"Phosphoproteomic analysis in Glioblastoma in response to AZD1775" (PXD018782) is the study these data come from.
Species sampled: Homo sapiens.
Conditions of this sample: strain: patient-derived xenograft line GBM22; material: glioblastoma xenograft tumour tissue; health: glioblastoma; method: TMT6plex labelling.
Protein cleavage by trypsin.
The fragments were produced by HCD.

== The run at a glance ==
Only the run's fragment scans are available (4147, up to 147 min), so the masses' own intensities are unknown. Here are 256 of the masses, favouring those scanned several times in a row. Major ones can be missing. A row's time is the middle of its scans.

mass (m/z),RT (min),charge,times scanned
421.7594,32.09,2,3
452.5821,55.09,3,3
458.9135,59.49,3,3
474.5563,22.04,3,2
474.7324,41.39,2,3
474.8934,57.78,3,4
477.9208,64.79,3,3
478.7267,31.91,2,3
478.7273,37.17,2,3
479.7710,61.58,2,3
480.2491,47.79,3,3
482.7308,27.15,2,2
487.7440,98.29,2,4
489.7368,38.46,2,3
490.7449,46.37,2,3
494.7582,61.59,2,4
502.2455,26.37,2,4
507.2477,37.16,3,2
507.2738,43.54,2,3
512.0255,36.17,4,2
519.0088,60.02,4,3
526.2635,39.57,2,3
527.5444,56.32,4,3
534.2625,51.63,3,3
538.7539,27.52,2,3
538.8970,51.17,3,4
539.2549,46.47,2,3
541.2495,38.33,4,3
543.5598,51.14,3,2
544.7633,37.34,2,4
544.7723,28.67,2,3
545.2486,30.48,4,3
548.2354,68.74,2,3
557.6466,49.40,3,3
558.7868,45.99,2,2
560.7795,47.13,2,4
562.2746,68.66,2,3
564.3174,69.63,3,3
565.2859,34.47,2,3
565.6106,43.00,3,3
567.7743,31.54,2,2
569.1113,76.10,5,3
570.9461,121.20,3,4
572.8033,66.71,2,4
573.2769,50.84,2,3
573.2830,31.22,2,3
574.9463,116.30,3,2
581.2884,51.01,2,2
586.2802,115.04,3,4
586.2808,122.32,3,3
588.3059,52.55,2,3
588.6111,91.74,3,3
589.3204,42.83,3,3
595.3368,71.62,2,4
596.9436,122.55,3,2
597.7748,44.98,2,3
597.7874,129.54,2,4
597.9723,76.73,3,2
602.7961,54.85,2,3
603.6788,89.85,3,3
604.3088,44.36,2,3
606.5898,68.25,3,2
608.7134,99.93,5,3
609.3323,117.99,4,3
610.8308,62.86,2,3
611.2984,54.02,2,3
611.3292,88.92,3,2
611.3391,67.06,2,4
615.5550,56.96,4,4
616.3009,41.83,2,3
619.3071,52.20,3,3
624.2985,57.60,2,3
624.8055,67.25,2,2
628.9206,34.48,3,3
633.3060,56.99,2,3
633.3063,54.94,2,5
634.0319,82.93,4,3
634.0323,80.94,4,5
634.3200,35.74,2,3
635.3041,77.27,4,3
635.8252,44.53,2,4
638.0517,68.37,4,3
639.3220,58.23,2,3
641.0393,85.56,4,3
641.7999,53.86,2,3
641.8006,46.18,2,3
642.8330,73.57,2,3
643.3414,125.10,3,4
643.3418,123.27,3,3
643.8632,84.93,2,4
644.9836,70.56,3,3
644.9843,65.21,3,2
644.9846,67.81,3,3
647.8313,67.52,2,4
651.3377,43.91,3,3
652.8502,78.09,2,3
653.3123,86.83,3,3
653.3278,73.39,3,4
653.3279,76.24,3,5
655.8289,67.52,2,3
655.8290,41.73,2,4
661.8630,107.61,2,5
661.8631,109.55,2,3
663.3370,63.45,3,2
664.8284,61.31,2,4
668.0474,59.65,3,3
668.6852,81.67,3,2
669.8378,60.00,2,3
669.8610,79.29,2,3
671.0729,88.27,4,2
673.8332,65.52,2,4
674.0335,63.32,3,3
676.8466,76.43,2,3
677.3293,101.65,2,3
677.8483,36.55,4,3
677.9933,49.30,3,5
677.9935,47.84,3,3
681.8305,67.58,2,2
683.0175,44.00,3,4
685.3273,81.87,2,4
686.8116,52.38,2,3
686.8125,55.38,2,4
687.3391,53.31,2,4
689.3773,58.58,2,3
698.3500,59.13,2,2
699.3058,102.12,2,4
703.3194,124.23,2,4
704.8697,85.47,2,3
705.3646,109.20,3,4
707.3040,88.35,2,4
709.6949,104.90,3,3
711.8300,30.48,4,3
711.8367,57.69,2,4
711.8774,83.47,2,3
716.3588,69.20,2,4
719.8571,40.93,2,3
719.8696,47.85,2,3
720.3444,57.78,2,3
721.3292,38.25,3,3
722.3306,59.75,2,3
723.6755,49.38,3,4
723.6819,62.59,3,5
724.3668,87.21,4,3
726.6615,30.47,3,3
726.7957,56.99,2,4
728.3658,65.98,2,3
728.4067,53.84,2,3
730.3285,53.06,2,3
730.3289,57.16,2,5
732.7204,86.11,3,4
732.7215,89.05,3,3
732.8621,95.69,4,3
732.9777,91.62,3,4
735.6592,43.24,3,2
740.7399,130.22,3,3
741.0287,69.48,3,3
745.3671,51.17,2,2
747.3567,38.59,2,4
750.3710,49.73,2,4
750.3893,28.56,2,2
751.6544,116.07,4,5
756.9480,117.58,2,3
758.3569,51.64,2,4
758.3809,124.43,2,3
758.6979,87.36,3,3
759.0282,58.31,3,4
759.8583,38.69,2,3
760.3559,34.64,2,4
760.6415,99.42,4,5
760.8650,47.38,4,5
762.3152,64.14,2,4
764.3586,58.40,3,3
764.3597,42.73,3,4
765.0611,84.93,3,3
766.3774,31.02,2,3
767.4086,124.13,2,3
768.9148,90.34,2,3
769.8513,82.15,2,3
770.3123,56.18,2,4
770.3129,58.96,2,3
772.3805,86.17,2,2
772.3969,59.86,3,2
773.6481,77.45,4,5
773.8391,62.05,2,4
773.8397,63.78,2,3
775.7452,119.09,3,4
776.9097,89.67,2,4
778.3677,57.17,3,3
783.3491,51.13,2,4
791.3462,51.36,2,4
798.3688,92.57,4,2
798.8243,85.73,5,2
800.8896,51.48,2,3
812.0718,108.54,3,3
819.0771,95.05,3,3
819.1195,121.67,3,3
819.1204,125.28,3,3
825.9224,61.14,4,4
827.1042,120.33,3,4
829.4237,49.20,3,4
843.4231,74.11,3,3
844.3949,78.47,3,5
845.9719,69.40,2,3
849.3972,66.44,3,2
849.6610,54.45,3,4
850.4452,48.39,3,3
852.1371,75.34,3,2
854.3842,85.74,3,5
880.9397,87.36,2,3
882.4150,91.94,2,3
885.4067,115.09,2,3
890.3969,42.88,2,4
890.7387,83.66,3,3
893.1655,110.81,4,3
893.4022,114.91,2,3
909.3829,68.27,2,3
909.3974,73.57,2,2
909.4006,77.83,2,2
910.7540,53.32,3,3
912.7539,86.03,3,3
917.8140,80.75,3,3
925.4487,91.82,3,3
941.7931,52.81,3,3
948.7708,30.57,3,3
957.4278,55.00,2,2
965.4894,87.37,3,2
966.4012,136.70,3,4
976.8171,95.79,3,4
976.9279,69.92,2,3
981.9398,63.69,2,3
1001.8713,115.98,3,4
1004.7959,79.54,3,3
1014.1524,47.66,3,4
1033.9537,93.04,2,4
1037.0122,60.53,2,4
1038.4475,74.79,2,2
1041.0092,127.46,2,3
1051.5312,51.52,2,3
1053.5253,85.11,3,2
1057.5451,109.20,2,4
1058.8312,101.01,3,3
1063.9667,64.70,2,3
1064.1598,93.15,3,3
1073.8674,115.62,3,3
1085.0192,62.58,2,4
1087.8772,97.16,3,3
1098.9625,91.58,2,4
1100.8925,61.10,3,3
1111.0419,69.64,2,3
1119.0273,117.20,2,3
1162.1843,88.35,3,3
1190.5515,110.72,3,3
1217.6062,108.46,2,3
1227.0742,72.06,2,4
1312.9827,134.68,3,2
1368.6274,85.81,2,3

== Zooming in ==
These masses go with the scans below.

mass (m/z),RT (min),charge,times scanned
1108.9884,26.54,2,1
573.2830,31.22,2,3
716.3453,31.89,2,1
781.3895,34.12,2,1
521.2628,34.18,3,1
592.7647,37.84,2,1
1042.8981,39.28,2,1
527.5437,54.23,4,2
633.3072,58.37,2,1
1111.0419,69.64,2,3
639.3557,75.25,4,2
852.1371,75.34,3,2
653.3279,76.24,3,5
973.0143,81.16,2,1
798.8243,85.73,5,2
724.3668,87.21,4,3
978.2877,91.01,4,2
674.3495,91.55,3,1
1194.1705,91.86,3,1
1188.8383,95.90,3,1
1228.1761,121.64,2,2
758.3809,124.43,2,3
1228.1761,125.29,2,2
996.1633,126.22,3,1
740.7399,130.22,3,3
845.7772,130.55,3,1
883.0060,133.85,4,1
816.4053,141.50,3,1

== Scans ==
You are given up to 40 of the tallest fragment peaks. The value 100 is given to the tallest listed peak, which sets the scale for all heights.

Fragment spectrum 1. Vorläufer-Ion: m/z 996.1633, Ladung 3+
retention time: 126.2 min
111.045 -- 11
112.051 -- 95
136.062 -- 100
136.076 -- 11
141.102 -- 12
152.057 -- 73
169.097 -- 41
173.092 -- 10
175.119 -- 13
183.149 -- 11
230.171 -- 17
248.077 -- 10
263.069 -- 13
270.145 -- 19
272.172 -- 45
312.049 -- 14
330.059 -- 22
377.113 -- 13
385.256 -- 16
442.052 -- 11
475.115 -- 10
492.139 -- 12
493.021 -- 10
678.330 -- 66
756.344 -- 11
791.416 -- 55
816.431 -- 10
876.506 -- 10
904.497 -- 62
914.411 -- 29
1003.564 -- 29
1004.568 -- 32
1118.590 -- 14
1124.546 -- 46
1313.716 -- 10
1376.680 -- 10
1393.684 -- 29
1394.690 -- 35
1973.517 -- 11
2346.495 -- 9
Annotation: 175.119 y1, 272.172 y2, 385.256 y3, 756.344 y5, 914.411 y7, 1124.546 y9, 1393.684 y12, 678.330 b4, 791.416 b5, 904.497 b6, 1003.564 b7, 1118.590 b8, 876.506 a6, 141.102 int(PA-CO), 169.097 int(PA), 173.092 int(AT), 263.069 int(M[Oxidation]D), 270.145 int(PAT), 377.113 int(DNM[Oxidation]), 492.139 int(DNM[Oxidation]D), 136.076 Y immonium, 230.171 tag ion, 1004.568 b7+i, 1394.690 y12+i
Best hit: [TMT6plex]-EFGDLLVDNM[Oxidation]DVPATPLSAY[Phospho]QIPR - highly likely

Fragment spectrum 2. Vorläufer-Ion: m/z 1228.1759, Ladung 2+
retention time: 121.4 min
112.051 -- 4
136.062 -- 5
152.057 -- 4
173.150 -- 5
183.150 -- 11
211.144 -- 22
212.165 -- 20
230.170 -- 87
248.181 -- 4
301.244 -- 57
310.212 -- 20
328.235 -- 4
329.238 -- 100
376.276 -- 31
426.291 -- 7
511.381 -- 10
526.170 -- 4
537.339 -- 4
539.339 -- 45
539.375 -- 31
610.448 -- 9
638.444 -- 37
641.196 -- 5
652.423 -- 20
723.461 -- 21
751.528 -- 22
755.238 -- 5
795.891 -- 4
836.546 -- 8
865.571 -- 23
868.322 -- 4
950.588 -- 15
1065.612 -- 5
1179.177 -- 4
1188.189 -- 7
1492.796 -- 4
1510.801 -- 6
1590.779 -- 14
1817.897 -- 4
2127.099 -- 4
Annotation: 376.276 y1, 539.339 y2, 652.423 y3, 723.461 y4, 836.546 y5, 950.588 y6, 1065.612 y7, 1590.779 y11, 795.891 y11^2, 1817.897 y13, 2127.099 y16, 329.238 b1, 426.291 b2, 539.375 b3, 638.444 b4, 751.528 b5, 865.571 b6, 301.244 a1, 511.381 a3, 610.448 a4, 1179.177 precursor-H3PO4^2, 183.150 int(PI-CO), 211.144 int(PI), 310.212 int(PIV), 526.170 int(PNAY[Phospho]), 537.339 int(PIVIN), 641.196 int(PNAY[Phospho]D), 755.238 int(PNAY[Phospho]DN), 230.170 tag ion
Best hit: [TMT6plex]-VPIVINPNAY[Phospho]DNLAIYK[TMT6plex] - almost certain

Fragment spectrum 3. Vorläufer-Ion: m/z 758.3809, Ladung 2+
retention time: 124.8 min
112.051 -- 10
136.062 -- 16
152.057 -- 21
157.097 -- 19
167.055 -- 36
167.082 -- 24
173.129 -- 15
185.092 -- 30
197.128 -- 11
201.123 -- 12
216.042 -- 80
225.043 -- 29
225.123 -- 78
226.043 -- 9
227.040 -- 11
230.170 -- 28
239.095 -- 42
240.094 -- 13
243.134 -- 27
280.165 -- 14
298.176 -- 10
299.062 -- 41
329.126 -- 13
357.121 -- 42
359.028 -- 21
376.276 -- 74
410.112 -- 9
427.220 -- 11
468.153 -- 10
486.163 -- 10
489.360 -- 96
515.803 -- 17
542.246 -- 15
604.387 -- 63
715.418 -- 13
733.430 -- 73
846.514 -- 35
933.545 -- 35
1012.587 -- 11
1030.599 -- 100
Annotation: 376.276 y1, 489.360 y2, 604.387 y3, 733.430 y4, 846.514 y5, 933.545 y6, 1030.599 y7, 515.803 y7^2, 243.134 b2, 486.163 b3, 715.418 y4-H2O, 1012.587 y7-H2O, 225.123 b2-H2O, 468.153 b3-H2O, 157.097 int(PS-CO), 167.082 int(PS-H2O), 173.129 int(SL-CO), 185.092 int(PS), 201.123 int(SL), 280.165 int(PSL-H2O), 298.176 int(PSL), 329.126 int(LY[Phospho]-CO), 357.121 int(LY[Phospho]), 427.220 int(PSLE), 542.246 int(PSLED), 216.042 Y(ph) immonium, 230.170 tag ion
Best hit: [Acetyl]-SLY[Phospho]PSLEDLK[TMT6plex] - almost certain

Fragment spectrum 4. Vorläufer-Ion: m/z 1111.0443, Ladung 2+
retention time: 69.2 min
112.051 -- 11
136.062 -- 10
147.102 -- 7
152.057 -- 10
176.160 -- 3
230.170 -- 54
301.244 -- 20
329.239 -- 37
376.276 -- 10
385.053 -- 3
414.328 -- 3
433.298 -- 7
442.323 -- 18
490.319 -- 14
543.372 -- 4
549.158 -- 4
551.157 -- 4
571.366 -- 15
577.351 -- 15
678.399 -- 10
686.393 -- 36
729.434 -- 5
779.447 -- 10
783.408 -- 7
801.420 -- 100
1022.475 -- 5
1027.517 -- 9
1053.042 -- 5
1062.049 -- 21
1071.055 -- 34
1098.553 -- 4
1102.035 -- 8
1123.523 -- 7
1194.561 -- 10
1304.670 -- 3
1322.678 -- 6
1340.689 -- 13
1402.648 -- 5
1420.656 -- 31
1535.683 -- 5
Annotation: 376.276 y1, 433.298 y2, 490.319 y3, 577.351 y4, 678.399 y5, 779.447 y6, 1022.475 y7, 1123.523 y8, 1194.561 y9, 1420.656 y11, 1535.683 y12, 329.239 b1, 442.323 b2, 571.366 b3, 686.393 b4, 801.420 b5, 1027.517 b7, 1098.553 b8, 1402.648 y11-H2O, 783.408 b5-H2O, 301.244 a1, 414.328 a2, 543.372 a3, 1062.049 precursor-H3PO4^2, 1102.035 precursor-H2O^2, 230.170 tag ion
Best hit: [TMT6plex]-VLEDDPEATY[Phospho]TTSGGK[TMT6plex] - almost certain

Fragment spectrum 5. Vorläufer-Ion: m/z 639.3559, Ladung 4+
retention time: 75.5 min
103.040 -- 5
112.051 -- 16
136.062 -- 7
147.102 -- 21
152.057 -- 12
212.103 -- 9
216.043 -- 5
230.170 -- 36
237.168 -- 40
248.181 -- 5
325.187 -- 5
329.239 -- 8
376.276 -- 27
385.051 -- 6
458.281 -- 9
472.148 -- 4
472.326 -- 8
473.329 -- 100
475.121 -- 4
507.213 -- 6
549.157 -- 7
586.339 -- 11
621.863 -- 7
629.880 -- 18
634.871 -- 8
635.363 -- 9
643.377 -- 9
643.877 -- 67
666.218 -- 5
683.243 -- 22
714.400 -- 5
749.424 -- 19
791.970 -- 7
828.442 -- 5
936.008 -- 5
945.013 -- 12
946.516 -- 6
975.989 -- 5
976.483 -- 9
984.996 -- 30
Annotation: 376.276 y1, 473.329 y2, 237.168 y2^2, 329.239 b1, 458.281 b2, 586.339 b3, 714.400 b4, 828.442 b5, 643.877 b7^2, 749.424 b9^2, 984.996 b12^2, 634.871 b7-H2O^2, 635.363 b7-NH3^2, 975.989 b12-H2O^2, 976.483 b12-NH3^2, 212.103 int(PN), 325.187 int(PNI), 472.148 int(IY[Phospho]D), 683.243 int(PNIY[Phospho]D), 216.043 Y(ph) immonium, 230.170 tag ion
Best hit: [TMT6plex]-VEQQNTK[TMT6plex]PNIY[Phospho]DIPK[TMT6plex] - almost certain

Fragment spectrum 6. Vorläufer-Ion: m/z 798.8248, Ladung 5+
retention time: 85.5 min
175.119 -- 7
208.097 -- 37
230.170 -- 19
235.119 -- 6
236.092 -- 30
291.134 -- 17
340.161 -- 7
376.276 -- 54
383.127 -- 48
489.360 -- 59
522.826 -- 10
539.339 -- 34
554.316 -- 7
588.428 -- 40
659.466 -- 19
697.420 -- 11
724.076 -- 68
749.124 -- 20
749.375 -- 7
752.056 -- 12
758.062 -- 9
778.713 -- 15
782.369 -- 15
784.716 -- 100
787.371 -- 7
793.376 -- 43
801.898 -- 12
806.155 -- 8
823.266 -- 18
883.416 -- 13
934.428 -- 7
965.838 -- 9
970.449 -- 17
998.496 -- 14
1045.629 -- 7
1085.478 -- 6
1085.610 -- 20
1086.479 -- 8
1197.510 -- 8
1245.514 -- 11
Annotation: 376.276 y1, 489.360 y2, 588.428 y3, 659.466 y4, 522.826 b5^2, 1085.610 b12^2, 724.076 b12^3, 340.161 int(PNQ), 823.266 int(PHTY[Phospho]ED), 230.170 tag ion
Best hit: [TMT6plex]-SEQLK[TMT6plex]PLK[TMT6plex]TY[Phospho]VDPHTY[Phospho]EDPNQAVLK[TMT6plex] - more likely than not

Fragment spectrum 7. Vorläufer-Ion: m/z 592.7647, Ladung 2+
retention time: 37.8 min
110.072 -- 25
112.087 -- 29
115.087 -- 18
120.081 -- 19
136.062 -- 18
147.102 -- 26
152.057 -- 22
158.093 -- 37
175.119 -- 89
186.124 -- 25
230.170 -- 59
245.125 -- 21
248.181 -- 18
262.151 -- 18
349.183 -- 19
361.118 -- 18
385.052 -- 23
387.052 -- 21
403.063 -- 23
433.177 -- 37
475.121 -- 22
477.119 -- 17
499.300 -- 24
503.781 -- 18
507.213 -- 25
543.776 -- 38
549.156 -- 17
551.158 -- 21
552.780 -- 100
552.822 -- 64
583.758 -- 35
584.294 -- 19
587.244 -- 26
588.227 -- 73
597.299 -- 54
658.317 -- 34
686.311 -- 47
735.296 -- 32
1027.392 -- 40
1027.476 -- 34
Annotation: 175.119 y1, 262.151 y2, 349.183 y3, 597.299 y5, 588.227 b2, 735.296 b3, 158.093 y1-NH3, 245.125 y2-NH3, 543.776 precursor-H3PO4^2, 583.758 precursor-H2O^2, 112.087 R-NH3 immonium, 120.081 F immonium, 230.170 tag ion
Best hit: [TMT6plex]-Y[Phospho]DFTSSR - almost certain

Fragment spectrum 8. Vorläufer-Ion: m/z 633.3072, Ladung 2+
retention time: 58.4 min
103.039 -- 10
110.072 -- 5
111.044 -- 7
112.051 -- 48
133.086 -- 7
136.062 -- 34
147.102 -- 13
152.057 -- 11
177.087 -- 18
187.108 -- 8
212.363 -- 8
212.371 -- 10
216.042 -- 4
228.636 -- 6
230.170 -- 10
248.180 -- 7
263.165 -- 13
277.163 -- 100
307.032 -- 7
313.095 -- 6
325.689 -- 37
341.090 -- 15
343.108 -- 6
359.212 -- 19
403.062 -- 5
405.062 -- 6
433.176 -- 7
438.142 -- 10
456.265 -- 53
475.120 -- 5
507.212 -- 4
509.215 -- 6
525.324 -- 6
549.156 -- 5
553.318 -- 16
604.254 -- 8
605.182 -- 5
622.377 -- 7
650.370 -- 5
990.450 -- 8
Annotation: 177.087 y2, 359.212 b1, 456.265 b2, 553.318 b3, 650.370 b4, 990.450 b6, 525.324 a3, 622.377 a4, 438.142 int(PPY[Phospho]), 216.042 Y(ph) immonium, 230.170 tag ion
Best hit: [TMT6plex]-EPPPPY[Phospho]VSA - almost certain

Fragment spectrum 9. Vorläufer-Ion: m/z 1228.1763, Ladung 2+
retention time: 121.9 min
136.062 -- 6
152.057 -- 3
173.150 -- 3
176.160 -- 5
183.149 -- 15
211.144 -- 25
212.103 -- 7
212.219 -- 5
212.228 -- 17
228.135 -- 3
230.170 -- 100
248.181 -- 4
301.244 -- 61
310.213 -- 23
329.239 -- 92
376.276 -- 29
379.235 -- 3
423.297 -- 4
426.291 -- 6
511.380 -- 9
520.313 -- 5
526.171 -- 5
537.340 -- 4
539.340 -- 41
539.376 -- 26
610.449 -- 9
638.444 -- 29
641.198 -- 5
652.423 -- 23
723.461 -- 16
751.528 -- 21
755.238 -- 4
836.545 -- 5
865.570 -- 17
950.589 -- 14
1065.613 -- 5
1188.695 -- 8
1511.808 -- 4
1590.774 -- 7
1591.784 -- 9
The same precursor as scan 2 and at about the same time. Recurring here: scan 2's y1, y2, y3, y4, y5, y6, y7 and y11.
Annotation: 376.276 y1, 539.340 y2, 652.423 y3, 723.461 y4, 836.545 y5, 950.589 y6, 1065.613 y7, 1590.774 y11, 329.239 b1, 426.291 b2, 539.376 b3, 638.444 b4, 751.528 b5, 865.570 b6, 301.244 a1, 511.380 a3, 610.449 a4, 183.149 int(PI-CO), 211.144 int(PI), 212.103 int(NP), 228.135 int(IN), 310.213 int(PIV), 423.297 int(PIVI), 526.171 int(PNAY[Phospho]), 537.340 int(PIVIN), 641.198 int(PNAY[Phospho]D), 755.238 int(PNAY[Phospho]DN), 230.170 tag ion, 1591.784 y11+i
Best hit: [TMT6plex]-VPIVINPNAY[Phospho]DNLAIYK[TMT6plex] - almost certain

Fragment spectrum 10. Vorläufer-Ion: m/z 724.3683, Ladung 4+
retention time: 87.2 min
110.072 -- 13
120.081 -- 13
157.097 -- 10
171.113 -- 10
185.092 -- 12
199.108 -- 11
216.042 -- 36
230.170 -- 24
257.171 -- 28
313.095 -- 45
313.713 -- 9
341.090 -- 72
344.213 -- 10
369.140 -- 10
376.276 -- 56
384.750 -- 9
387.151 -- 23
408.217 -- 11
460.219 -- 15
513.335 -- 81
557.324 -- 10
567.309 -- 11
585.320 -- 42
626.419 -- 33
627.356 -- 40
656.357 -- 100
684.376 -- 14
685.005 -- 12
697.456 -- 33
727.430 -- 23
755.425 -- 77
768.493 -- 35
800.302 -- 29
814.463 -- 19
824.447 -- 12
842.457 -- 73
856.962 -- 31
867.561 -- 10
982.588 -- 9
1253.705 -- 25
Annotation: 376.276 y1, 513.335 y2, 257.171 y2^2, 626.419 y3, 313.713 y3^2, 697.456 y4, 768.493 y5, 384.750 y5^2, 867.561 y6, 982.588 y7, 1253.705 y10, 627.356 y10^2, 684.376 y11^2, 856.962 y14^2, 685.005 y16^3, 344.213 b2, 585.320 b5, 656.357 b6, 755.425 b7, 842.457 b8, 567.309 b5-H2O, 824.447 b8-H2O, 557.324 a5, 727.430 a7, 814.463 a8, 157.097 int(SP-CO), 171.113 int(AV), 185.092 int(SP), 199.108 int(PT), 313.095 int(PY[Phospho]-CO), 341.090 int(PY[Phospho]), 387.151 int(PSSD), 460.219 int(PTFN), 800.302 int(PY[Phospho]PTFN), 110.072 H immonium, 120.081 F immonium, 216.042 Y(ph) immonium, 230.170 tag ion
Best hit: [TMT6plex]-GGPGSAVSPY[Phospho]PTFNPSSDVAALHK[TMT6plex] - almost certain

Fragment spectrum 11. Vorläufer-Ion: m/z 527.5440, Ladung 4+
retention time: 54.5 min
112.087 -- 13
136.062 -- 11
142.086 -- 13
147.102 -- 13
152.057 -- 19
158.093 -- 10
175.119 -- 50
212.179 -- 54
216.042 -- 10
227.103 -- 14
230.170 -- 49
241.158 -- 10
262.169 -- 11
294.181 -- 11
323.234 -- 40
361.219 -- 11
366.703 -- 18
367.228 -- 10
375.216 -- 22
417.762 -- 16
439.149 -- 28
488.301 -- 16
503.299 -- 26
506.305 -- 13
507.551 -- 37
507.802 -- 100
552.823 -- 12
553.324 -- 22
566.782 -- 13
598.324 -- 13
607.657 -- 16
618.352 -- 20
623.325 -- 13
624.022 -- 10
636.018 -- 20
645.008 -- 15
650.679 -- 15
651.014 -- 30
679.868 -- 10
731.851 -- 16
Annotation: 175.119 y1, 323.234 y3^2, 566.782 y6^2, 623.325 y7^2, 679.868 y8^2, 367.228 b1, 262.169 b2^2, 375.216 b4^2, 488.301 b6^2, 552.823 b7^2, 731.851 b9^2, 158.093 y1-NH3, 506.305 b2-NH3, 366.703 b4-NH3^2, 112.087 R-NH3 immonium, 216.042 Y(ph) immonium, 230.170 tag ion
Best hit: [TMT6plex]-HRPELIEY[Phospho]DK[TMT6plex]LR - almost certain

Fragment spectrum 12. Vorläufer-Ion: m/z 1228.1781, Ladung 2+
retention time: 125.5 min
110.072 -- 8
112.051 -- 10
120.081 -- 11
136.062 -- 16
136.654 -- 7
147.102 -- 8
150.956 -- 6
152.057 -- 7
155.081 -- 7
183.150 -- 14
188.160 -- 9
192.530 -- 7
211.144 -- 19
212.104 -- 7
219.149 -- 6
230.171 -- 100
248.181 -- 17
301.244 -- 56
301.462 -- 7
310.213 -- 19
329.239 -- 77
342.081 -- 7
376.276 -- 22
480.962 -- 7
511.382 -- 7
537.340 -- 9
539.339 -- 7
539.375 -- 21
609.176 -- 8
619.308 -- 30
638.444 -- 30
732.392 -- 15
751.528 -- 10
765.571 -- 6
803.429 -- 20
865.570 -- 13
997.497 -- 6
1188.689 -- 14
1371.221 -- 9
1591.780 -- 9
Same precursor as scan 9, but 4 min later. A modification may sit on another residue here, which would move the fragments between the two sites. Recurring here: that scan's b1, b3, b4, b5, b6 and y1.
Annotation: 376.276 y1, 619.308 y2, 732.392 y3, 803.429 y4, 329.239 b1, 539.375 b3, 638.444 b4, 751.528 b5, 865.570 b6, 301.244 a1, 511.382 a3, 183.150 int(PI-CO), 211.144 int(PI), 212.104 int(NP), 310.213 int(PIV), 537.340 int(PIVIN), 230.171 tag ion
Best hit: [TMT6plex]-VPIVINPNAYDNLAIY[Phospho]K[TMT6plex] - almost certain

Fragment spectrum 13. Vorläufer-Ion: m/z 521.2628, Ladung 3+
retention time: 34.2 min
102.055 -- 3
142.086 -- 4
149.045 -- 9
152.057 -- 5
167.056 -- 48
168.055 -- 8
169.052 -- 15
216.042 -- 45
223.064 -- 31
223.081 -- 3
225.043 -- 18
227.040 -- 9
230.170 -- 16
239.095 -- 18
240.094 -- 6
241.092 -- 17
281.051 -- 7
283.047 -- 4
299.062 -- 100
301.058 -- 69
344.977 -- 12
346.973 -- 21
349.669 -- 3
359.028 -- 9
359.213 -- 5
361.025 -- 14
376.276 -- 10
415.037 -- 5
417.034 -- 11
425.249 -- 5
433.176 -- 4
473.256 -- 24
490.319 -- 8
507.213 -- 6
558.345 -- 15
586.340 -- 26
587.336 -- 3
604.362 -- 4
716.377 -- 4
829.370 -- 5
Annotation: 376.276 y1, 490.319 y2, 604.362 y3, 359.213 b1, 473.256 b2, 586.340 b3, 829.370 b4, 587.336 y3-NH3, 716.377 y4-NH3, 558.345 a3, 102.055 E immonium, 216.042 Y(ph) immonium, 230.170 tag ion
Best hit: [TMT6plex]-ENIY[Phospho]ENNK[TMT6plex] - almost certain

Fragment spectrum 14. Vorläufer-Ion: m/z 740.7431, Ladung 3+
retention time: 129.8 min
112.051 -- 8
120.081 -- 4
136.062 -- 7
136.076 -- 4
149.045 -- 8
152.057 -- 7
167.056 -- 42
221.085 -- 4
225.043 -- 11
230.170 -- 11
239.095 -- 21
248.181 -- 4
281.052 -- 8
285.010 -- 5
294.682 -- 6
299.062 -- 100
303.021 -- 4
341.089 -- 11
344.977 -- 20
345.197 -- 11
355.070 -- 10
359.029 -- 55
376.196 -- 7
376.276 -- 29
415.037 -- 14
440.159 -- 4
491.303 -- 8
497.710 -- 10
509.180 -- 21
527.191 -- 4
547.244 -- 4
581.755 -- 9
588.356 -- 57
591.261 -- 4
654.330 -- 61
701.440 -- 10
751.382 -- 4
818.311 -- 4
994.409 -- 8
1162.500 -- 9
Annotation: 376.276 y1, 491.303 y2, 588.356 y3, 294.682 y3^2, 701.440 y4, 345.197 b1, 654.330 b4, 751.382 b5, 994.409 b6, 1162.500 b8-H2O, 440.159 int(PY[Phospho]V), 527.191 int(PY[Phospho]VS), 136.076 Y immonium, 230.170 tag ion
Best hit: [TMT6plex]-DPPDPY[Phospho]VSLLLLPDK[TMT6plex] - highly likely

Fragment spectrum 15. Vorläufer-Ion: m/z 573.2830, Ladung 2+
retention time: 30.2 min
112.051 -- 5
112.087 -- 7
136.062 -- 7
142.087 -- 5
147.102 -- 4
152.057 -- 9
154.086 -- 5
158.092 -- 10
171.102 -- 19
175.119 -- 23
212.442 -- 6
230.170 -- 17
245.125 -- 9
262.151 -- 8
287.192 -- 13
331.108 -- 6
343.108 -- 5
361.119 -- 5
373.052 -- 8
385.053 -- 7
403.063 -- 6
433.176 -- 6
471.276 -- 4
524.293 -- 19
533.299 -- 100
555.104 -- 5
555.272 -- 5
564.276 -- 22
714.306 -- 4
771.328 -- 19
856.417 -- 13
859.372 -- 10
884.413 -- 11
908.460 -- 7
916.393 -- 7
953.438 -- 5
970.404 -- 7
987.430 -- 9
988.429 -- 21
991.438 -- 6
Annotation: 175.119 y1, 262.151 y2, 859.372 y7, 287.192 b1, 471.276 b3, 714.306 b4, 771.328 b5, 884.413 b6, 158.092 y1-NH3, 245.125 y2-NH3, 953.438 b7-H2O, 856.417 a6, 524.293 precursor-H3PO4^2, 564.276 precursor-H2O^2, 112.087 R-NH3 immonium, 230.170 tag ion
Best hit: [TMT6plex]-GPSY[Phospho]GLSR - almost certain

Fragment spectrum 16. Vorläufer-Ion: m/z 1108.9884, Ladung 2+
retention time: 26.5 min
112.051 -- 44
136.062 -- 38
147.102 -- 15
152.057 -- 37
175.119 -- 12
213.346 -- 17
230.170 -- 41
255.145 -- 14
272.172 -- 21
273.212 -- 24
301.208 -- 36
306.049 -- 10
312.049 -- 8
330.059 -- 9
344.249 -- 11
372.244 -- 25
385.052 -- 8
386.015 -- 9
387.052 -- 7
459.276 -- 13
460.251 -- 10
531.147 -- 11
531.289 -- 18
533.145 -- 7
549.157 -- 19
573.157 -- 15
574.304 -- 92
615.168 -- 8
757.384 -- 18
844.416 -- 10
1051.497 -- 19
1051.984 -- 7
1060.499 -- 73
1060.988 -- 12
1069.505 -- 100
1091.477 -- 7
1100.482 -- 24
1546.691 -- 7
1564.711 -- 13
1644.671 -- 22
Annotation: 175.119 y1, 272.172 y2, 460.251 y4, 531.289 y5, 757.384 y7, 844.416 y8, 301.208 b1, 372.244 b2, 459.276 b3, 574.304 b4, 255.145 y2-NH3, 273.212 a1, 344.249 a2, 1100.482 precursor-NH3^2, 230.170 tag ion
Best hit: [TMT6plex]-AASDGQY[Phospho]ENQSPEATSPR - more likely than not; or [TMT6plex]-AASDGQYENQS[Phospho]PEATSPR - less likely
These differ only in where the modification sits.

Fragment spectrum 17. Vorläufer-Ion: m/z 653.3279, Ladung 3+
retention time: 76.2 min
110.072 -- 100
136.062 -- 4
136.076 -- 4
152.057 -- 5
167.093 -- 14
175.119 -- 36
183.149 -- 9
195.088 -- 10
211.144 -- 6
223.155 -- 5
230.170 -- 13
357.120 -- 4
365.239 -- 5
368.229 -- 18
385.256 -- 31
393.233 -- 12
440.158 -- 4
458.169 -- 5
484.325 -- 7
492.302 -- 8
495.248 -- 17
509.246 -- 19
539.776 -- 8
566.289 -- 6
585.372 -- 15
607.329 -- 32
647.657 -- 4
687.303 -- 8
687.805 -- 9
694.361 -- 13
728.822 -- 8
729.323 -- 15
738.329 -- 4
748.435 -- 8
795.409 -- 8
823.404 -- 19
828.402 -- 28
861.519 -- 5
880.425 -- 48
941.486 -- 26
Annotation: 175.119 y1, 385.256 y3, 484.325 y4, 585.372 y5, 828.402 y6, 941.486 y7, 539.776 y8^2, 393.233 b1, 492.302 b2, 607.329 b3, 694.361 b4, 823.404 b5, 880.425 b6, 509.246 b7^2, 687.303 b9^2, 368.229 y3-NH3, 728.822 b10-H2O^2, 365.239 a1, 795.409 a5, 647.657 precursor-NH3^3, 167.093 int(GH-CO), 183.149 int(PI-CO), 195.088 int(GH), 211.144 int(PI), 357.120 int(LY[Phospho]), 440.158 int(LY[Phospho]T-H2O), 458.169 int(LY[Phospho]T), 110.072 H immonium, 136.076 Y immonium, 230.170 tag ion, 687.805 b9^2+i
Best hit: [TMT6plex]-YVDSEGHLY[Phospho]TVPIR - almost certain

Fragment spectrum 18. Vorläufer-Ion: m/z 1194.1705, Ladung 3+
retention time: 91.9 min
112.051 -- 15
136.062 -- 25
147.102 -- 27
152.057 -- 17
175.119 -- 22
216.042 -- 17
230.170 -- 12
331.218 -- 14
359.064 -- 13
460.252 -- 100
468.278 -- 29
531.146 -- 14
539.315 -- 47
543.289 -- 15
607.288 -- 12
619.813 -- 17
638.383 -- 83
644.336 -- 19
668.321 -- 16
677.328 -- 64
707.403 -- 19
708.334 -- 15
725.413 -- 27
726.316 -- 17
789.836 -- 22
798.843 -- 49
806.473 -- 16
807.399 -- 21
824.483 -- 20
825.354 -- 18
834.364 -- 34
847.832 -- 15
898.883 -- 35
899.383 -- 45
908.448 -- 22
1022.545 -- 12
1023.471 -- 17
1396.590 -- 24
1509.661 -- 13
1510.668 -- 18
Annotation: 175.119 y1, 460.252 y4, 607.288 y5, 708.334 y6, 331.218 b1, 468.278 b2, 539.315 b3, 638.383 b4, 725.413 b5, 824.483 b6, 726.316 b11^2, 847.832 b12^2, 543.289 y5-CH4SO, 644.336 y6-CH4SO, 807.399 y7-CH4SO, 908.448 y8-CH4SO, 1023.471 y9-CH4SO, 1396.590 y12-CH4SO, 1509.661 y13-CH4SO, 707.403 b5-H2O, 806.473 b6-H2O, 1022.545 b8-H3PO4, 619.813 b10-H3PO4^2, 677.328 b11-H3PO4^2, 798.843 b12-H3PO4^2, 834.364 b13-H3PO4^2, 898.883 b14-H3PO4^2, 359.064 int(DY[Phospho]), 216.042 Y(ph) immonium, 230.170 tag ion, 899.383 b14-H3PO4^2+i, 1510.668 y13-CH4SO+i
Best hit: [TMT6plex]-THAVSVS[Phospho]ETDDY[Phospho]AEIIDEEDTYTM[Oxidation]PSTR - more likely than not; or [TMT6plex]-THAVSVSET[Phospho]DDY[Phospho]AEIIDEEDTYTM[Oxidation]PSTR - less likely
These differ only in where the modification sits.

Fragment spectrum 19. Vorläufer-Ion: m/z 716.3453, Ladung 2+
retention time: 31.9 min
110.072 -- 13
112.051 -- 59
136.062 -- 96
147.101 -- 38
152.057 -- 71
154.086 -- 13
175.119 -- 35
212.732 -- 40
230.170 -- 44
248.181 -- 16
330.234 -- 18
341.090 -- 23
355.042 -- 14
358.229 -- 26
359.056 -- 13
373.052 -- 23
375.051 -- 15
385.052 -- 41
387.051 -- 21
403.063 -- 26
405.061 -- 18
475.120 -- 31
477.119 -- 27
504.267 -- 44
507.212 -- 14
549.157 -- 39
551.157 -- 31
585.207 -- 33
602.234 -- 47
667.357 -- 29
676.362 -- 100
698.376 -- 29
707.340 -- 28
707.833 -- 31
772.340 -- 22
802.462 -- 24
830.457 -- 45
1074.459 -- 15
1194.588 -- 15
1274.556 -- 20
Annotation: 175.119 y1, 602.234 y4, 772.340 y6, 1074.459 y9, 358.229 b1, 830.457 b6, 585.207 y4-NH3, 330.234 a1, 802.462 a6, 667.357 precursor-H3PO4^2, 707.340 precursor-H2O^2, 707.833 precursor-NH3^2, 230.170 tag ion
Best hit: [TMT6plex]-QNSTGIPY[Phospho]SR - highly likely

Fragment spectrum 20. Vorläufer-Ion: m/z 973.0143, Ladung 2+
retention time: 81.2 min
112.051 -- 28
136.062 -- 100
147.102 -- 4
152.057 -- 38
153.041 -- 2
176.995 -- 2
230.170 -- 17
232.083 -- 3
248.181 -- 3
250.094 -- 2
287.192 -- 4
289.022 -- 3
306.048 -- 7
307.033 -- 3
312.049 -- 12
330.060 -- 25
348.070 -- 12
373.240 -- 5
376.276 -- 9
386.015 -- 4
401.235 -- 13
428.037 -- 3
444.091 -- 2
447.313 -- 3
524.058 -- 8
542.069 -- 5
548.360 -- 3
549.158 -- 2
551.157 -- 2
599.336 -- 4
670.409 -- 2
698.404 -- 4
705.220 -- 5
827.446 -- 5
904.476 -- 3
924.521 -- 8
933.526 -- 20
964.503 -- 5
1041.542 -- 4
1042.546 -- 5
Annotation: 376.276 y1, 447.313 y2, 548.360 y3, 904.476 y5, 287.192 b1, 401.235 b2, 599.336 b4, 698.404 b5, 827.446 b6, 1041.542 b8, 373.240 a2, 670.409 a5, 964.503 precursor-NH3^2, 230.170 tag ion, 1042.546 b8+i
Best hit: [TMT6plex]-GNPTVEVDLY[Phospho]TAK[TMT6plex] - almost certain

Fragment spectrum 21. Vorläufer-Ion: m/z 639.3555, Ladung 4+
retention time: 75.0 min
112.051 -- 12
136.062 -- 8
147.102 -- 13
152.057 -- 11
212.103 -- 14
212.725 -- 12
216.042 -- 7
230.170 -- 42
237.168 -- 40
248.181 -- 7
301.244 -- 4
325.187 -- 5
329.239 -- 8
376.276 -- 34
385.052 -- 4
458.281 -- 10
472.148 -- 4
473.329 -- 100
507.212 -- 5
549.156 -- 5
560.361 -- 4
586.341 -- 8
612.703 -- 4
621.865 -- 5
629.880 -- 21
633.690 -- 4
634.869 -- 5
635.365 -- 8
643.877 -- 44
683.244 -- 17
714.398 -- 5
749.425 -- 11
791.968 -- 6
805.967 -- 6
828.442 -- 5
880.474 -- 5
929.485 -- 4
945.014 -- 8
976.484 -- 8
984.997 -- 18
The same precursor as scan 5 and at about the same time. Recurring here: that scan's b4, b5, b7^2, b9^2, b12^2, y1, y2 and y2^2.
Annotation: 376.276 y1, 473.329 y2, 237.168 y2^2, 329.239 b1, 458.281 b2, 586.341 b3, 714.398 b4, 828.442 b5, 929.485 b6, 643.877 b7^2, 749.425 b9^2, 805.967 b10^2, 984.997 b12^2, 634.869 b7-H2O^2, 635.365 b7-NH3^2, 976.484 b12-NH3^2, 301.244 a1, 212.103 int(PN), 325.187 int(PNI), 472.148 int(IY[Phospho]D), 683.244 int(PNIY[Phospho]D), 216.042 Y(ph) immonium, 230.170 tag ion
Best hit: [TMT6plex]-VEQQNTK[TMT6plex]PNIY[Phospho]DIPK[TMT6plex] - almost certain

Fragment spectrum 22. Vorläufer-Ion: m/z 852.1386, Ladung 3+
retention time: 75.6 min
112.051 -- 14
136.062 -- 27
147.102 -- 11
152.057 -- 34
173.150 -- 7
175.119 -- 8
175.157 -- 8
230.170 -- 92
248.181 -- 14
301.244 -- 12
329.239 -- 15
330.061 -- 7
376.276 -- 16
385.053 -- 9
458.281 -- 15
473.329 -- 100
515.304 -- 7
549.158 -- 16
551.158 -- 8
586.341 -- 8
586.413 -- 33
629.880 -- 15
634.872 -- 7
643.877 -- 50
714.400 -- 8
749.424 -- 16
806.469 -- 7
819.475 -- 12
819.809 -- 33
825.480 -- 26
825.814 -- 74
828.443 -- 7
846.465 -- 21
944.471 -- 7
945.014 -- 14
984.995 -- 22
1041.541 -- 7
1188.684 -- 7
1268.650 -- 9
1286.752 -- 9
The same neutral mass as scan 5, in a different charge state and at about the same time. The peaks in common include that scan's b3, b4, b5, b7^2, b9^2, b12^2, y1 and y2.
Annotation: 376.276 y1, 473.329 y2, 586.413 y3, 944.471 y5, 1268.650 y8, 329.239 b1, 458.281 b2, 586.341 b3, 714.400 b4, 828.443 b5, 1286.752 b7, 643.877 b7^2, 749.424 b9^2, 984.995 b12^2, 1041.541 b13^2, 634.872 b7-H2O^2, 301.244 a1, 819.475 precursor-H3PO4^3, 846.465 precursor-NH3^3, 230.170 tag ion, 819.809 precursor-H3PO4^3+i
Best hit: [TMT6plex]-VEQQNTK[TMT6plex]PNIY[Phospho]DIPK[TMT6plex] - almost certain

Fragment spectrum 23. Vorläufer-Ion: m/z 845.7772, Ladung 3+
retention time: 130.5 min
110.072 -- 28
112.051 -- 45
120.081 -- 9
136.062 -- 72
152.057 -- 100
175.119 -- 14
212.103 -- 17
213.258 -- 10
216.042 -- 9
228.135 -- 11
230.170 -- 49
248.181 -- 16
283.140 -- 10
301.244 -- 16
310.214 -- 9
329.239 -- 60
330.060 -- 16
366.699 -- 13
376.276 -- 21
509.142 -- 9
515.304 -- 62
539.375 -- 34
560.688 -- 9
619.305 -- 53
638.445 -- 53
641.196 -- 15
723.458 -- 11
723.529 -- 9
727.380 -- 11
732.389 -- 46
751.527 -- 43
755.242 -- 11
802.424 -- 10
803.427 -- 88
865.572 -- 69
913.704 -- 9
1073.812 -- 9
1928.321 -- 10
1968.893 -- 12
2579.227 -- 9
Relative to scan 12, this peptide measures about 79.97 Da heavier. Shared peaks include that scan's b3, b4, b5, b6, y1, y2, y3 and y4.
Annotation: 376.276 y1, 619.305 y2, 732.389 y3, 366.699 y3^2, 803.427 y4, 329.239 b1, 539.375 b3, 638.445 b4, 751.527 b5, 865.572 b6, 301.244 a1, 723.529 a5, 212.103 int(NP), 228.135 int(IN), 283.140 int(PNA), 310.214 int(PIV), 641.196 int(PNAY[Phospho]D), 755.242 int(PNAY[Phospho]DN), 216.042 Y(ph) immonium, 230.170 tag ion
Best hit: [TMT6plex]-VPIVINPNAY[Phospho]DNLAIY[Phospho]K[TMT6plex] - almost certain

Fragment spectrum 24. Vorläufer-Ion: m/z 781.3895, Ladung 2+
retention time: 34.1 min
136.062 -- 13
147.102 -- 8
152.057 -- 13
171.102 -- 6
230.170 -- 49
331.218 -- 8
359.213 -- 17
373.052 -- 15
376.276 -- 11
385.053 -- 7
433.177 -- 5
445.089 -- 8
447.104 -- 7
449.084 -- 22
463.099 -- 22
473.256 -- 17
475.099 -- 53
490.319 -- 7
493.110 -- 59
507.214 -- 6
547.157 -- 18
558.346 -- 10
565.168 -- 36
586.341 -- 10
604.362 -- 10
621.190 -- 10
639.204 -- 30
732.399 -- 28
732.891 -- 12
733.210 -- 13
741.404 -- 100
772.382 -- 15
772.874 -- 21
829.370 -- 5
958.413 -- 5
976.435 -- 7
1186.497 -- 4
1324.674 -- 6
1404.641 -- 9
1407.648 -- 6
The same neutral mass as scan 13, in a different charge state and at about the same time. Shared peaks include scan 13's b1, b2, b3, b4, y1, y2 and y3.
Annotation: 376.276 y1, 490.319 y2, 604.362 y3, 976.435 y5, 359.213 b1, 473.256 b2, 586.341 b3, 829.370 b4, 958.413 b5, 1186.497 b7, 331.218 a1, 558.346 a3, 732.399 precursor-H3PO4^2, 772.382 precursor-H2O^2, 772.874 precursor-NH3^2, 230.170 tag ion
Best hit: [TMT6plex]-ENIY[Phospho]ENNK[TMT6plex] - almost certain

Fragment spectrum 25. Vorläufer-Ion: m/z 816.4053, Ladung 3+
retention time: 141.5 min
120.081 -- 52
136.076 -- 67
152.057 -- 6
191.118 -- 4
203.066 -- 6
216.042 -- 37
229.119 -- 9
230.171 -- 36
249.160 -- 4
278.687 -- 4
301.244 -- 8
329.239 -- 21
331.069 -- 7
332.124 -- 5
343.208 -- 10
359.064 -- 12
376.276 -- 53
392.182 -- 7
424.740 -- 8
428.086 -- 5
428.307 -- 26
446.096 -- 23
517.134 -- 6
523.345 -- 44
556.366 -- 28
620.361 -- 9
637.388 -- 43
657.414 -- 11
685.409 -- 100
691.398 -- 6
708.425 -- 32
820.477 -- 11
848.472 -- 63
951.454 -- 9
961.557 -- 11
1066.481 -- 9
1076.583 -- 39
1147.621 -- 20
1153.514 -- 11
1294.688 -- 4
Annotation: 376.276 y1, 523.345 y2, 637.388 y3, 708.425 y4, 951.454 y5, 1066.481 y6, 1153.514 y7, 329.239 b1, 428.307 b2, 556.366 b3, 685.409 b4, 848.472 b5, 961.557 b6, 1076.583 b7, 1147.621 b8, 1294.688 b9, 620.361 y3-NH3, 691.398 y4-NH3, 301.244 a1, 657.414 a4, 820.477 a5, 203.066 int(SD), 229.119 int(ID), 331.069 int(DY[Phospho]-CO), 359.064 int(DY[Phospho]), 392.182 int(YID), 428.086 int(SDY[Phospho]-H2O), 446.096 int(SDY[Phospho]), 517.134 int(SDY[Phospho]A), 120.081 F immonium, 136.076 Y immonium, 216.042 Y(ph) immonium, 230.171 tag ion
Best hit: [TMT6plex]-VVQEYIDAFSDY[Phospho]ANFK[TMT6plex] - almost certain

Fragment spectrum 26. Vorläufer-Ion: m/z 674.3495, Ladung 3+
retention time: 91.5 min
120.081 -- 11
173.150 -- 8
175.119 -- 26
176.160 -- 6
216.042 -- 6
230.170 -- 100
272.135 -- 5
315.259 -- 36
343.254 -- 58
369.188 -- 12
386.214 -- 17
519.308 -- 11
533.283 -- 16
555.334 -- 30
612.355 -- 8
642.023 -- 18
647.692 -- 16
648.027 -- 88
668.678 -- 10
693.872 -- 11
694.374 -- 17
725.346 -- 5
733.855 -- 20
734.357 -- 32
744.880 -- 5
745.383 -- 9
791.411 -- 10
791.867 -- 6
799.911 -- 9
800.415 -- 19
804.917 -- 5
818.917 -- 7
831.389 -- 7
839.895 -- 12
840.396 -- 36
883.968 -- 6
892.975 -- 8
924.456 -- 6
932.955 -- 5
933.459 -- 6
Annotation: 175.119 y1, 386.214 y3, 533.283 y4, 519.308 y6^2, 733.855 y9^2, 839.895 y11^2, 343.254 b1, 555.334 b3, 612.355 b4, 744.880 b8^2, 272.135 y2-NH3, 369.188 y3-NH3, 725.346 y9-NH3^2, 831.389 y11-NH3^2, 315.259 a1, 668.678 precursor-NH3^3, 120.081 F immonium, 216.042 Y(ph) immonium, 230.170 tag ion, 734.357 y9^2+i
Best hit: [TMT6plex]-LPDGY[Phospho]EFK[TMT6plex]FPNR - almost certain

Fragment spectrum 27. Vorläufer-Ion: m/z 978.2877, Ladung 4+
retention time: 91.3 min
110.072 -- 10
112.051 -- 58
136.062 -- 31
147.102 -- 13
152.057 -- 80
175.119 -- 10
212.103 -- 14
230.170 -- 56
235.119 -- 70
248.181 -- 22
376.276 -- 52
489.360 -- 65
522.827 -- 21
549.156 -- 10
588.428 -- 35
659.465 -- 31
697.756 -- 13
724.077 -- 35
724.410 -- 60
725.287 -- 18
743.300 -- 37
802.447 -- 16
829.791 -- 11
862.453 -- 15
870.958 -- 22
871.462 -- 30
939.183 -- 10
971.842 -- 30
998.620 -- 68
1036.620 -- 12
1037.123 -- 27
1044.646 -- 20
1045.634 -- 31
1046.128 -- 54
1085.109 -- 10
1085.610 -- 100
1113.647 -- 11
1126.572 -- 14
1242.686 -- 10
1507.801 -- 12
Annotation: 376.276 y1, 489.360 y2, 588.428 y3, 659.465 y4, 998.620 y7, 1113.647 y8, 1242.686 y9, 870.958 y13^2, 1044.646 b5, 522.827 b5^2, 1085.610 b12^2, 724.077 b12^3, 862.453 y13-NH3^2, 743.300 int(PHTYED), 110.072 H immonium, 230.170 tag ion, 724.410 b12^3+i, 871.462 y13^2+i
Best hit: [TMT6plex]-SEQLK[TMT6plex]PLK[TMT6plex]TY[Phospho]VDPHTYEDPNQAVLK[TMT6plex] - more likely than not; or [TMT6plex]-SEQLK[TMT6plex]PLK[TMT6plex]T[Phospho]YVDPHTYEDPNQAVLK[TMT6plex] - less likely
These differ only in where the modification sits.

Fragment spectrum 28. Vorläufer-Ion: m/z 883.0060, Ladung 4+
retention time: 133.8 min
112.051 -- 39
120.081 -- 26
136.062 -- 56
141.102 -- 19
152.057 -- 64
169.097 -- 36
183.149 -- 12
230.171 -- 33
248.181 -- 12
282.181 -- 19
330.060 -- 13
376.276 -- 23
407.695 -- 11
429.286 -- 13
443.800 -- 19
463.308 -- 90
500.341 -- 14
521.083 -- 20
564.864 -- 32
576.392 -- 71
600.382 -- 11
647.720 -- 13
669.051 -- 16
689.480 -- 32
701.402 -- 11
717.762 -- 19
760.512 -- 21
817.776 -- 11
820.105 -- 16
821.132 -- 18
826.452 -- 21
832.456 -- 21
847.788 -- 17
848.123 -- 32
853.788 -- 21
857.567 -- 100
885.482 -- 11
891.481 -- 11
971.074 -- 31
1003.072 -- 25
Annotation: 376.276 y1, 463.308 y2, 576.392 y3, 689.480 y4, 760.512 y5, 857.567 y6, 429.286 y6^2, 443.800 b3^2, 500.341 b4^2, 564.864 b5^2, 600.382 b6^2, 1003.072 b11^2, 669.051 b11^3, 701.402 b12^3, 820.105 b14^3, 853.788 b15^3, 891.481 b16^3, 141.102 int(PA-CO), 169.097 int(PA), 282.181 int(LPA), 230.171 tag ion
Best hit: [TMT6plex]-K[TMT6plex]LWLEAM[Oxidation]DGK[TMT6plex]EPIY[Phospho]TLPAIISK[TMT6plex] - highly likely

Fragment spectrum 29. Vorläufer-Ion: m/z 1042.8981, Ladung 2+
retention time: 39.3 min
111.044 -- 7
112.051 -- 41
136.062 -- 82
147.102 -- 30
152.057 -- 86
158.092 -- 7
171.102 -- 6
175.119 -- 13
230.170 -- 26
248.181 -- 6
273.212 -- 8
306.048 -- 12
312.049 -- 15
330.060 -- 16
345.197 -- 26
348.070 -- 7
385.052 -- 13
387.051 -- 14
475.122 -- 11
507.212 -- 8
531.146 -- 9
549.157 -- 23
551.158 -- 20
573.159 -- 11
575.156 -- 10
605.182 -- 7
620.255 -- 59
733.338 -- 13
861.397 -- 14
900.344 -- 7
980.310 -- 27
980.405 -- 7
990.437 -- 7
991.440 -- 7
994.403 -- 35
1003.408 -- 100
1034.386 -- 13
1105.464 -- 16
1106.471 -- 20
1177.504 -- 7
Annotation: 175.119 y1, 980.310 y7, 345.197 b1, 620.255 b3, 733.338 b4, 861.397 b5, 990.437 b6, 1105.464 b7, 158.092 y1-NH3, 230.170 tag ion, 991.440 b6+i, 1106.471 b7+i
Best hit: [TMT6plex]-DC[Carbamidomethyl]DLQEDAC[Carbamidomethyl]Y[Phospho]NC[Carbamidomethyl]GR - highly likely

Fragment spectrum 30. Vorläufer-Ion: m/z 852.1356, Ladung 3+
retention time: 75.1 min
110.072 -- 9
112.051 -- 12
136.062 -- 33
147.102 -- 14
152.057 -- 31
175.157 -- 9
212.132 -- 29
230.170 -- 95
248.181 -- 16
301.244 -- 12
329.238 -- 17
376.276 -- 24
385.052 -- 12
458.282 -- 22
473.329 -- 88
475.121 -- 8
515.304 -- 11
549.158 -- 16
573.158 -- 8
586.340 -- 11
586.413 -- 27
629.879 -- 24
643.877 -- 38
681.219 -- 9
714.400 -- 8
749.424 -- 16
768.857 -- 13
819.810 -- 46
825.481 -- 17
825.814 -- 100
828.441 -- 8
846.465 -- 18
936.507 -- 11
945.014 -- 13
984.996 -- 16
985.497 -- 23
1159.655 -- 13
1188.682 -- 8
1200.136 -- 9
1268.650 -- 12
Same neutral mass as scan 21, at another charge and at about the same time. Shared peaks include that scan's b3, b4, b5, b7^2, b9^2, b12^2, y1 and y2.
Annotation: 376.276 y1, 473.329 y2, 586.413 y3, 1268.650 y8, 329.238 b1, 458.282 b2, 586.340 b3, 714.400 b4, 828.441 b5, 643.877 b7^2, 749.424 b9^2, 984.996 b12^2, 301.244 a1, 846.465 precursor-NH3^3, 230.170 tag ion, 985.497 b12^2+i
Best hit: [TMT6plex]-VEQQNTK[TMT6plex]PNIY[Phospho]DIPK[TMT6plex] - almost certain

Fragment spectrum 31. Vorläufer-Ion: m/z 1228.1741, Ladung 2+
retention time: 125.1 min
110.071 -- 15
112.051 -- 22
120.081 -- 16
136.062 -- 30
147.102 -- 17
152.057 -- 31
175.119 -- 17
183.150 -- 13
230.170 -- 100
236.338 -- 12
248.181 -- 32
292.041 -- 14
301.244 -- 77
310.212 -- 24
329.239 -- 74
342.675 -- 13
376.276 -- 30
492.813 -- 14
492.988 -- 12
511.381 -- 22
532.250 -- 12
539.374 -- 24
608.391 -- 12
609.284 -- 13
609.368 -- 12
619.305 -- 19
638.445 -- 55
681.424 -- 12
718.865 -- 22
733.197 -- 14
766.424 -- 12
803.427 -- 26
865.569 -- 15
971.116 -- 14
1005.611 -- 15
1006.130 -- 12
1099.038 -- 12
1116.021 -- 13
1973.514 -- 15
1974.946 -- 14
The same precursor as scan 2, but 4 min later. A modification may sit on another residue here, which would move the fragments between the two sites. Shared peaks include scan 2's b1, b3, b4, b6 and y1.
Annotation: 376.276 y1, 619.305 y2, 803.427 y4, 329.239 b1, 539.374 b3, 638.445 b4, 865.569 b6, 301.244 a1, 511.381 a3, 310.212 int(PIV), 230.170 tag ion
Best hit: [TMT6plex]-VPIVINPNAYDNLAIY[Phospho]K[TMT6plex] - highly likely

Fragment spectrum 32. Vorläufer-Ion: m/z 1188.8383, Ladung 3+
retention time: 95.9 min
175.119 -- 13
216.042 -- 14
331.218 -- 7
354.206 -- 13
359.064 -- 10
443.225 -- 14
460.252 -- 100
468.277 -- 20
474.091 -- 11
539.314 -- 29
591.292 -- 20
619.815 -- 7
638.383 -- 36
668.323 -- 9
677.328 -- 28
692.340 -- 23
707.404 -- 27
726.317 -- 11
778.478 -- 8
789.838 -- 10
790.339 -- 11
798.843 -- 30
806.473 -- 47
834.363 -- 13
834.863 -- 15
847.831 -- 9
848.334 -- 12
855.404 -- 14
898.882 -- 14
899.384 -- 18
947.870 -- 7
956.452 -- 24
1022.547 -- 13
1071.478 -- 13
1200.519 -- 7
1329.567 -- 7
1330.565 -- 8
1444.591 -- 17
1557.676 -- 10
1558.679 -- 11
Annotation: 175.119 y1, 460.252 y4, 591.292 y5, 692.340 y6, 855.404 y7, 956.452 y8, 1071.478 y9, 1200.519 y10, 1329.567 y11, 1444.591 y12, 1557.676 y13, 331.218 b1, 468.277 b2, 539.314 b3, 638.383 b4, 726.317 b11^2, 847.831 b12^2, 947.870 b14^2, 443.225 y4-NH3, 707.404 b5-H3PO4, 354.206 b5-H3PO4^2, 806.473 b6-H3PO4, 1022.547 b8-H3PO4, 619.815 b10-H3PO4^2, 677.328 b11-H3PO4^2, 798.843 b12-H3PO4^2, 834.363 b13-H3PO4^2, 898.882 b14-H3PO4^2, 359.064 int(DY[Phospho]), 474.091 int(DDY[Phospho]), 216.042 Y(ph) immonium, 834.863 b13-H3PO4^2+i, 848.334 b12^2+i, 899.384 b14-H3PO4^2+i, 1330.565 y11+i, 1558.679 y13+i
Best hit: [TMT6plex]-THAVS[Phospho]VSETDDY[Phospho]AEIIDEEDTYTMPSTR - highly likely; or [TMT6plex]-THAVSVS[Phospho]ETDDY[Phospho]AEIIDEEDTYTMPSTR - less likely
These differ only in where the modification sits.

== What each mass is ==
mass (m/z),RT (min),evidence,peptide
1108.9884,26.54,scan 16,[TMT6plex]-AASDGQY[Phospho]ENQSPEATSPR (site uncertain)
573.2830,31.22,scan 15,[TMT6plex]-GPSY[Phospho]GLSR
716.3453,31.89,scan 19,[TMT6plex]-QNSTGIPY[Phospho]SR
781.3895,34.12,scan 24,[TMT6plex]-ENIY[Phospho]ENNK[TMT6plex]
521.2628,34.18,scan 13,[TMT6plex]-ENIY[Phospho]ENNK[TMT6plex]
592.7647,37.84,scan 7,[TMT6plex]-Y[Phospho]DFTSSR
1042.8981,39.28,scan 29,[TMT6plex]-DC[Carbamidomethyl]DLQEDAC[Carbamidomethyl]Y[Phospho]NC[Carbamidomethyl]GR
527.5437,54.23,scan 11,[TMT6plex]-HRPELIEY[Phospho]DK[TMT6plex]LR
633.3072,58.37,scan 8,[TMT6plex]-EPPPPY[Phospho]VSA
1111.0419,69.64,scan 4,[TMT6plex]-VLEDDPEATY[Phospho]TTSGGK[TMT6plex]
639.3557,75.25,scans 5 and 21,[TMT6plex]-VEQQNTK[TMT6plex]PNIY[Phospho]DIPK[TMT6plex]
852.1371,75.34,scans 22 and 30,[TMT6plex]-VEQQNTK[TMT6plex]PNIY[Phospho]DIPK[TMT6plex]
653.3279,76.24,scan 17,[TMT6plex]-YVDSEGHLY[Phospho]TVPIR
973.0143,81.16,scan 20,[TMT6plex]-GNPTVEVDLY[Phospho]TAK[TMT6plex]
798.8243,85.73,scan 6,[TMT6plex]-SEQLK[TMT6plex]PLK[TMT6plex]TY[Phospho]VDPHTY[Phospho]EDPNQAVLK[TMT6plex] (uncertain)
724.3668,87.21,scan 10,[TMT6plex]-GGPGSAVSPY[Phospho]PTFNPSSDVAALHK[TMT6plex]
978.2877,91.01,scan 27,[TMT6plex]-SEQLK[TMT6plex]PLK[TMT6plex]TY[Phospho]VDPHTYEDPNQAVLK[TMT6plex] (site uncertain)
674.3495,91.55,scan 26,[TMT6plex]-LPDGY[Phospho]EFK[TMT6plex]FPNR
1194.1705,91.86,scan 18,[TMT6plex]-THAVSVS[Phospho]ETDDY[Phospho]AEIIDEEDTYTM[Oxidation]PSTR (site uncertain)
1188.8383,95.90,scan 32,[TMT6plex]-THAVS[Phospho]VSETDDY[Phospho]AEIIDEEDTYTMPSTR (site uncertain)
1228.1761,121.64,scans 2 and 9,[TMT6plex]-VPIVINPNAY[Phospho]DNLAIYK[TMT6plex]
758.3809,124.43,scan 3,[Acetyl]-SLY[Phospho]PSLEDLK[TMT6plex]
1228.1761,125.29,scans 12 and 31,[TMT6plex]-VPIVINPNAYDNLAIY[Phospho]K[TMT6plex]
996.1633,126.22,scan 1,[TMT6plex]-EFGDLLVDNM[Oxidation]DVPATPLSAY[Phospho]QIPR
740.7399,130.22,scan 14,[TMT6plex]-DPPDPY[Phospho]VSLLLLPDK[TMT6plex]
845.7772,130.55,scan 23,[TMT6plex]-VPIVINPNAY[Phospho]DNLAIY[Phospho]K[TMT6plex]
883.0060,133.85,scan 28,[TMT6plex]-K[TMT6plex]LWLEAM[Oxidation]DGK[TMT6plex]EPIY[Phospho]TLPAIISK[TMT6plex]
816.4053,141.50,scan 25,[TMT6plex]-VVQEYIDAFSDY[Phospho]ANFK[TMT6plex]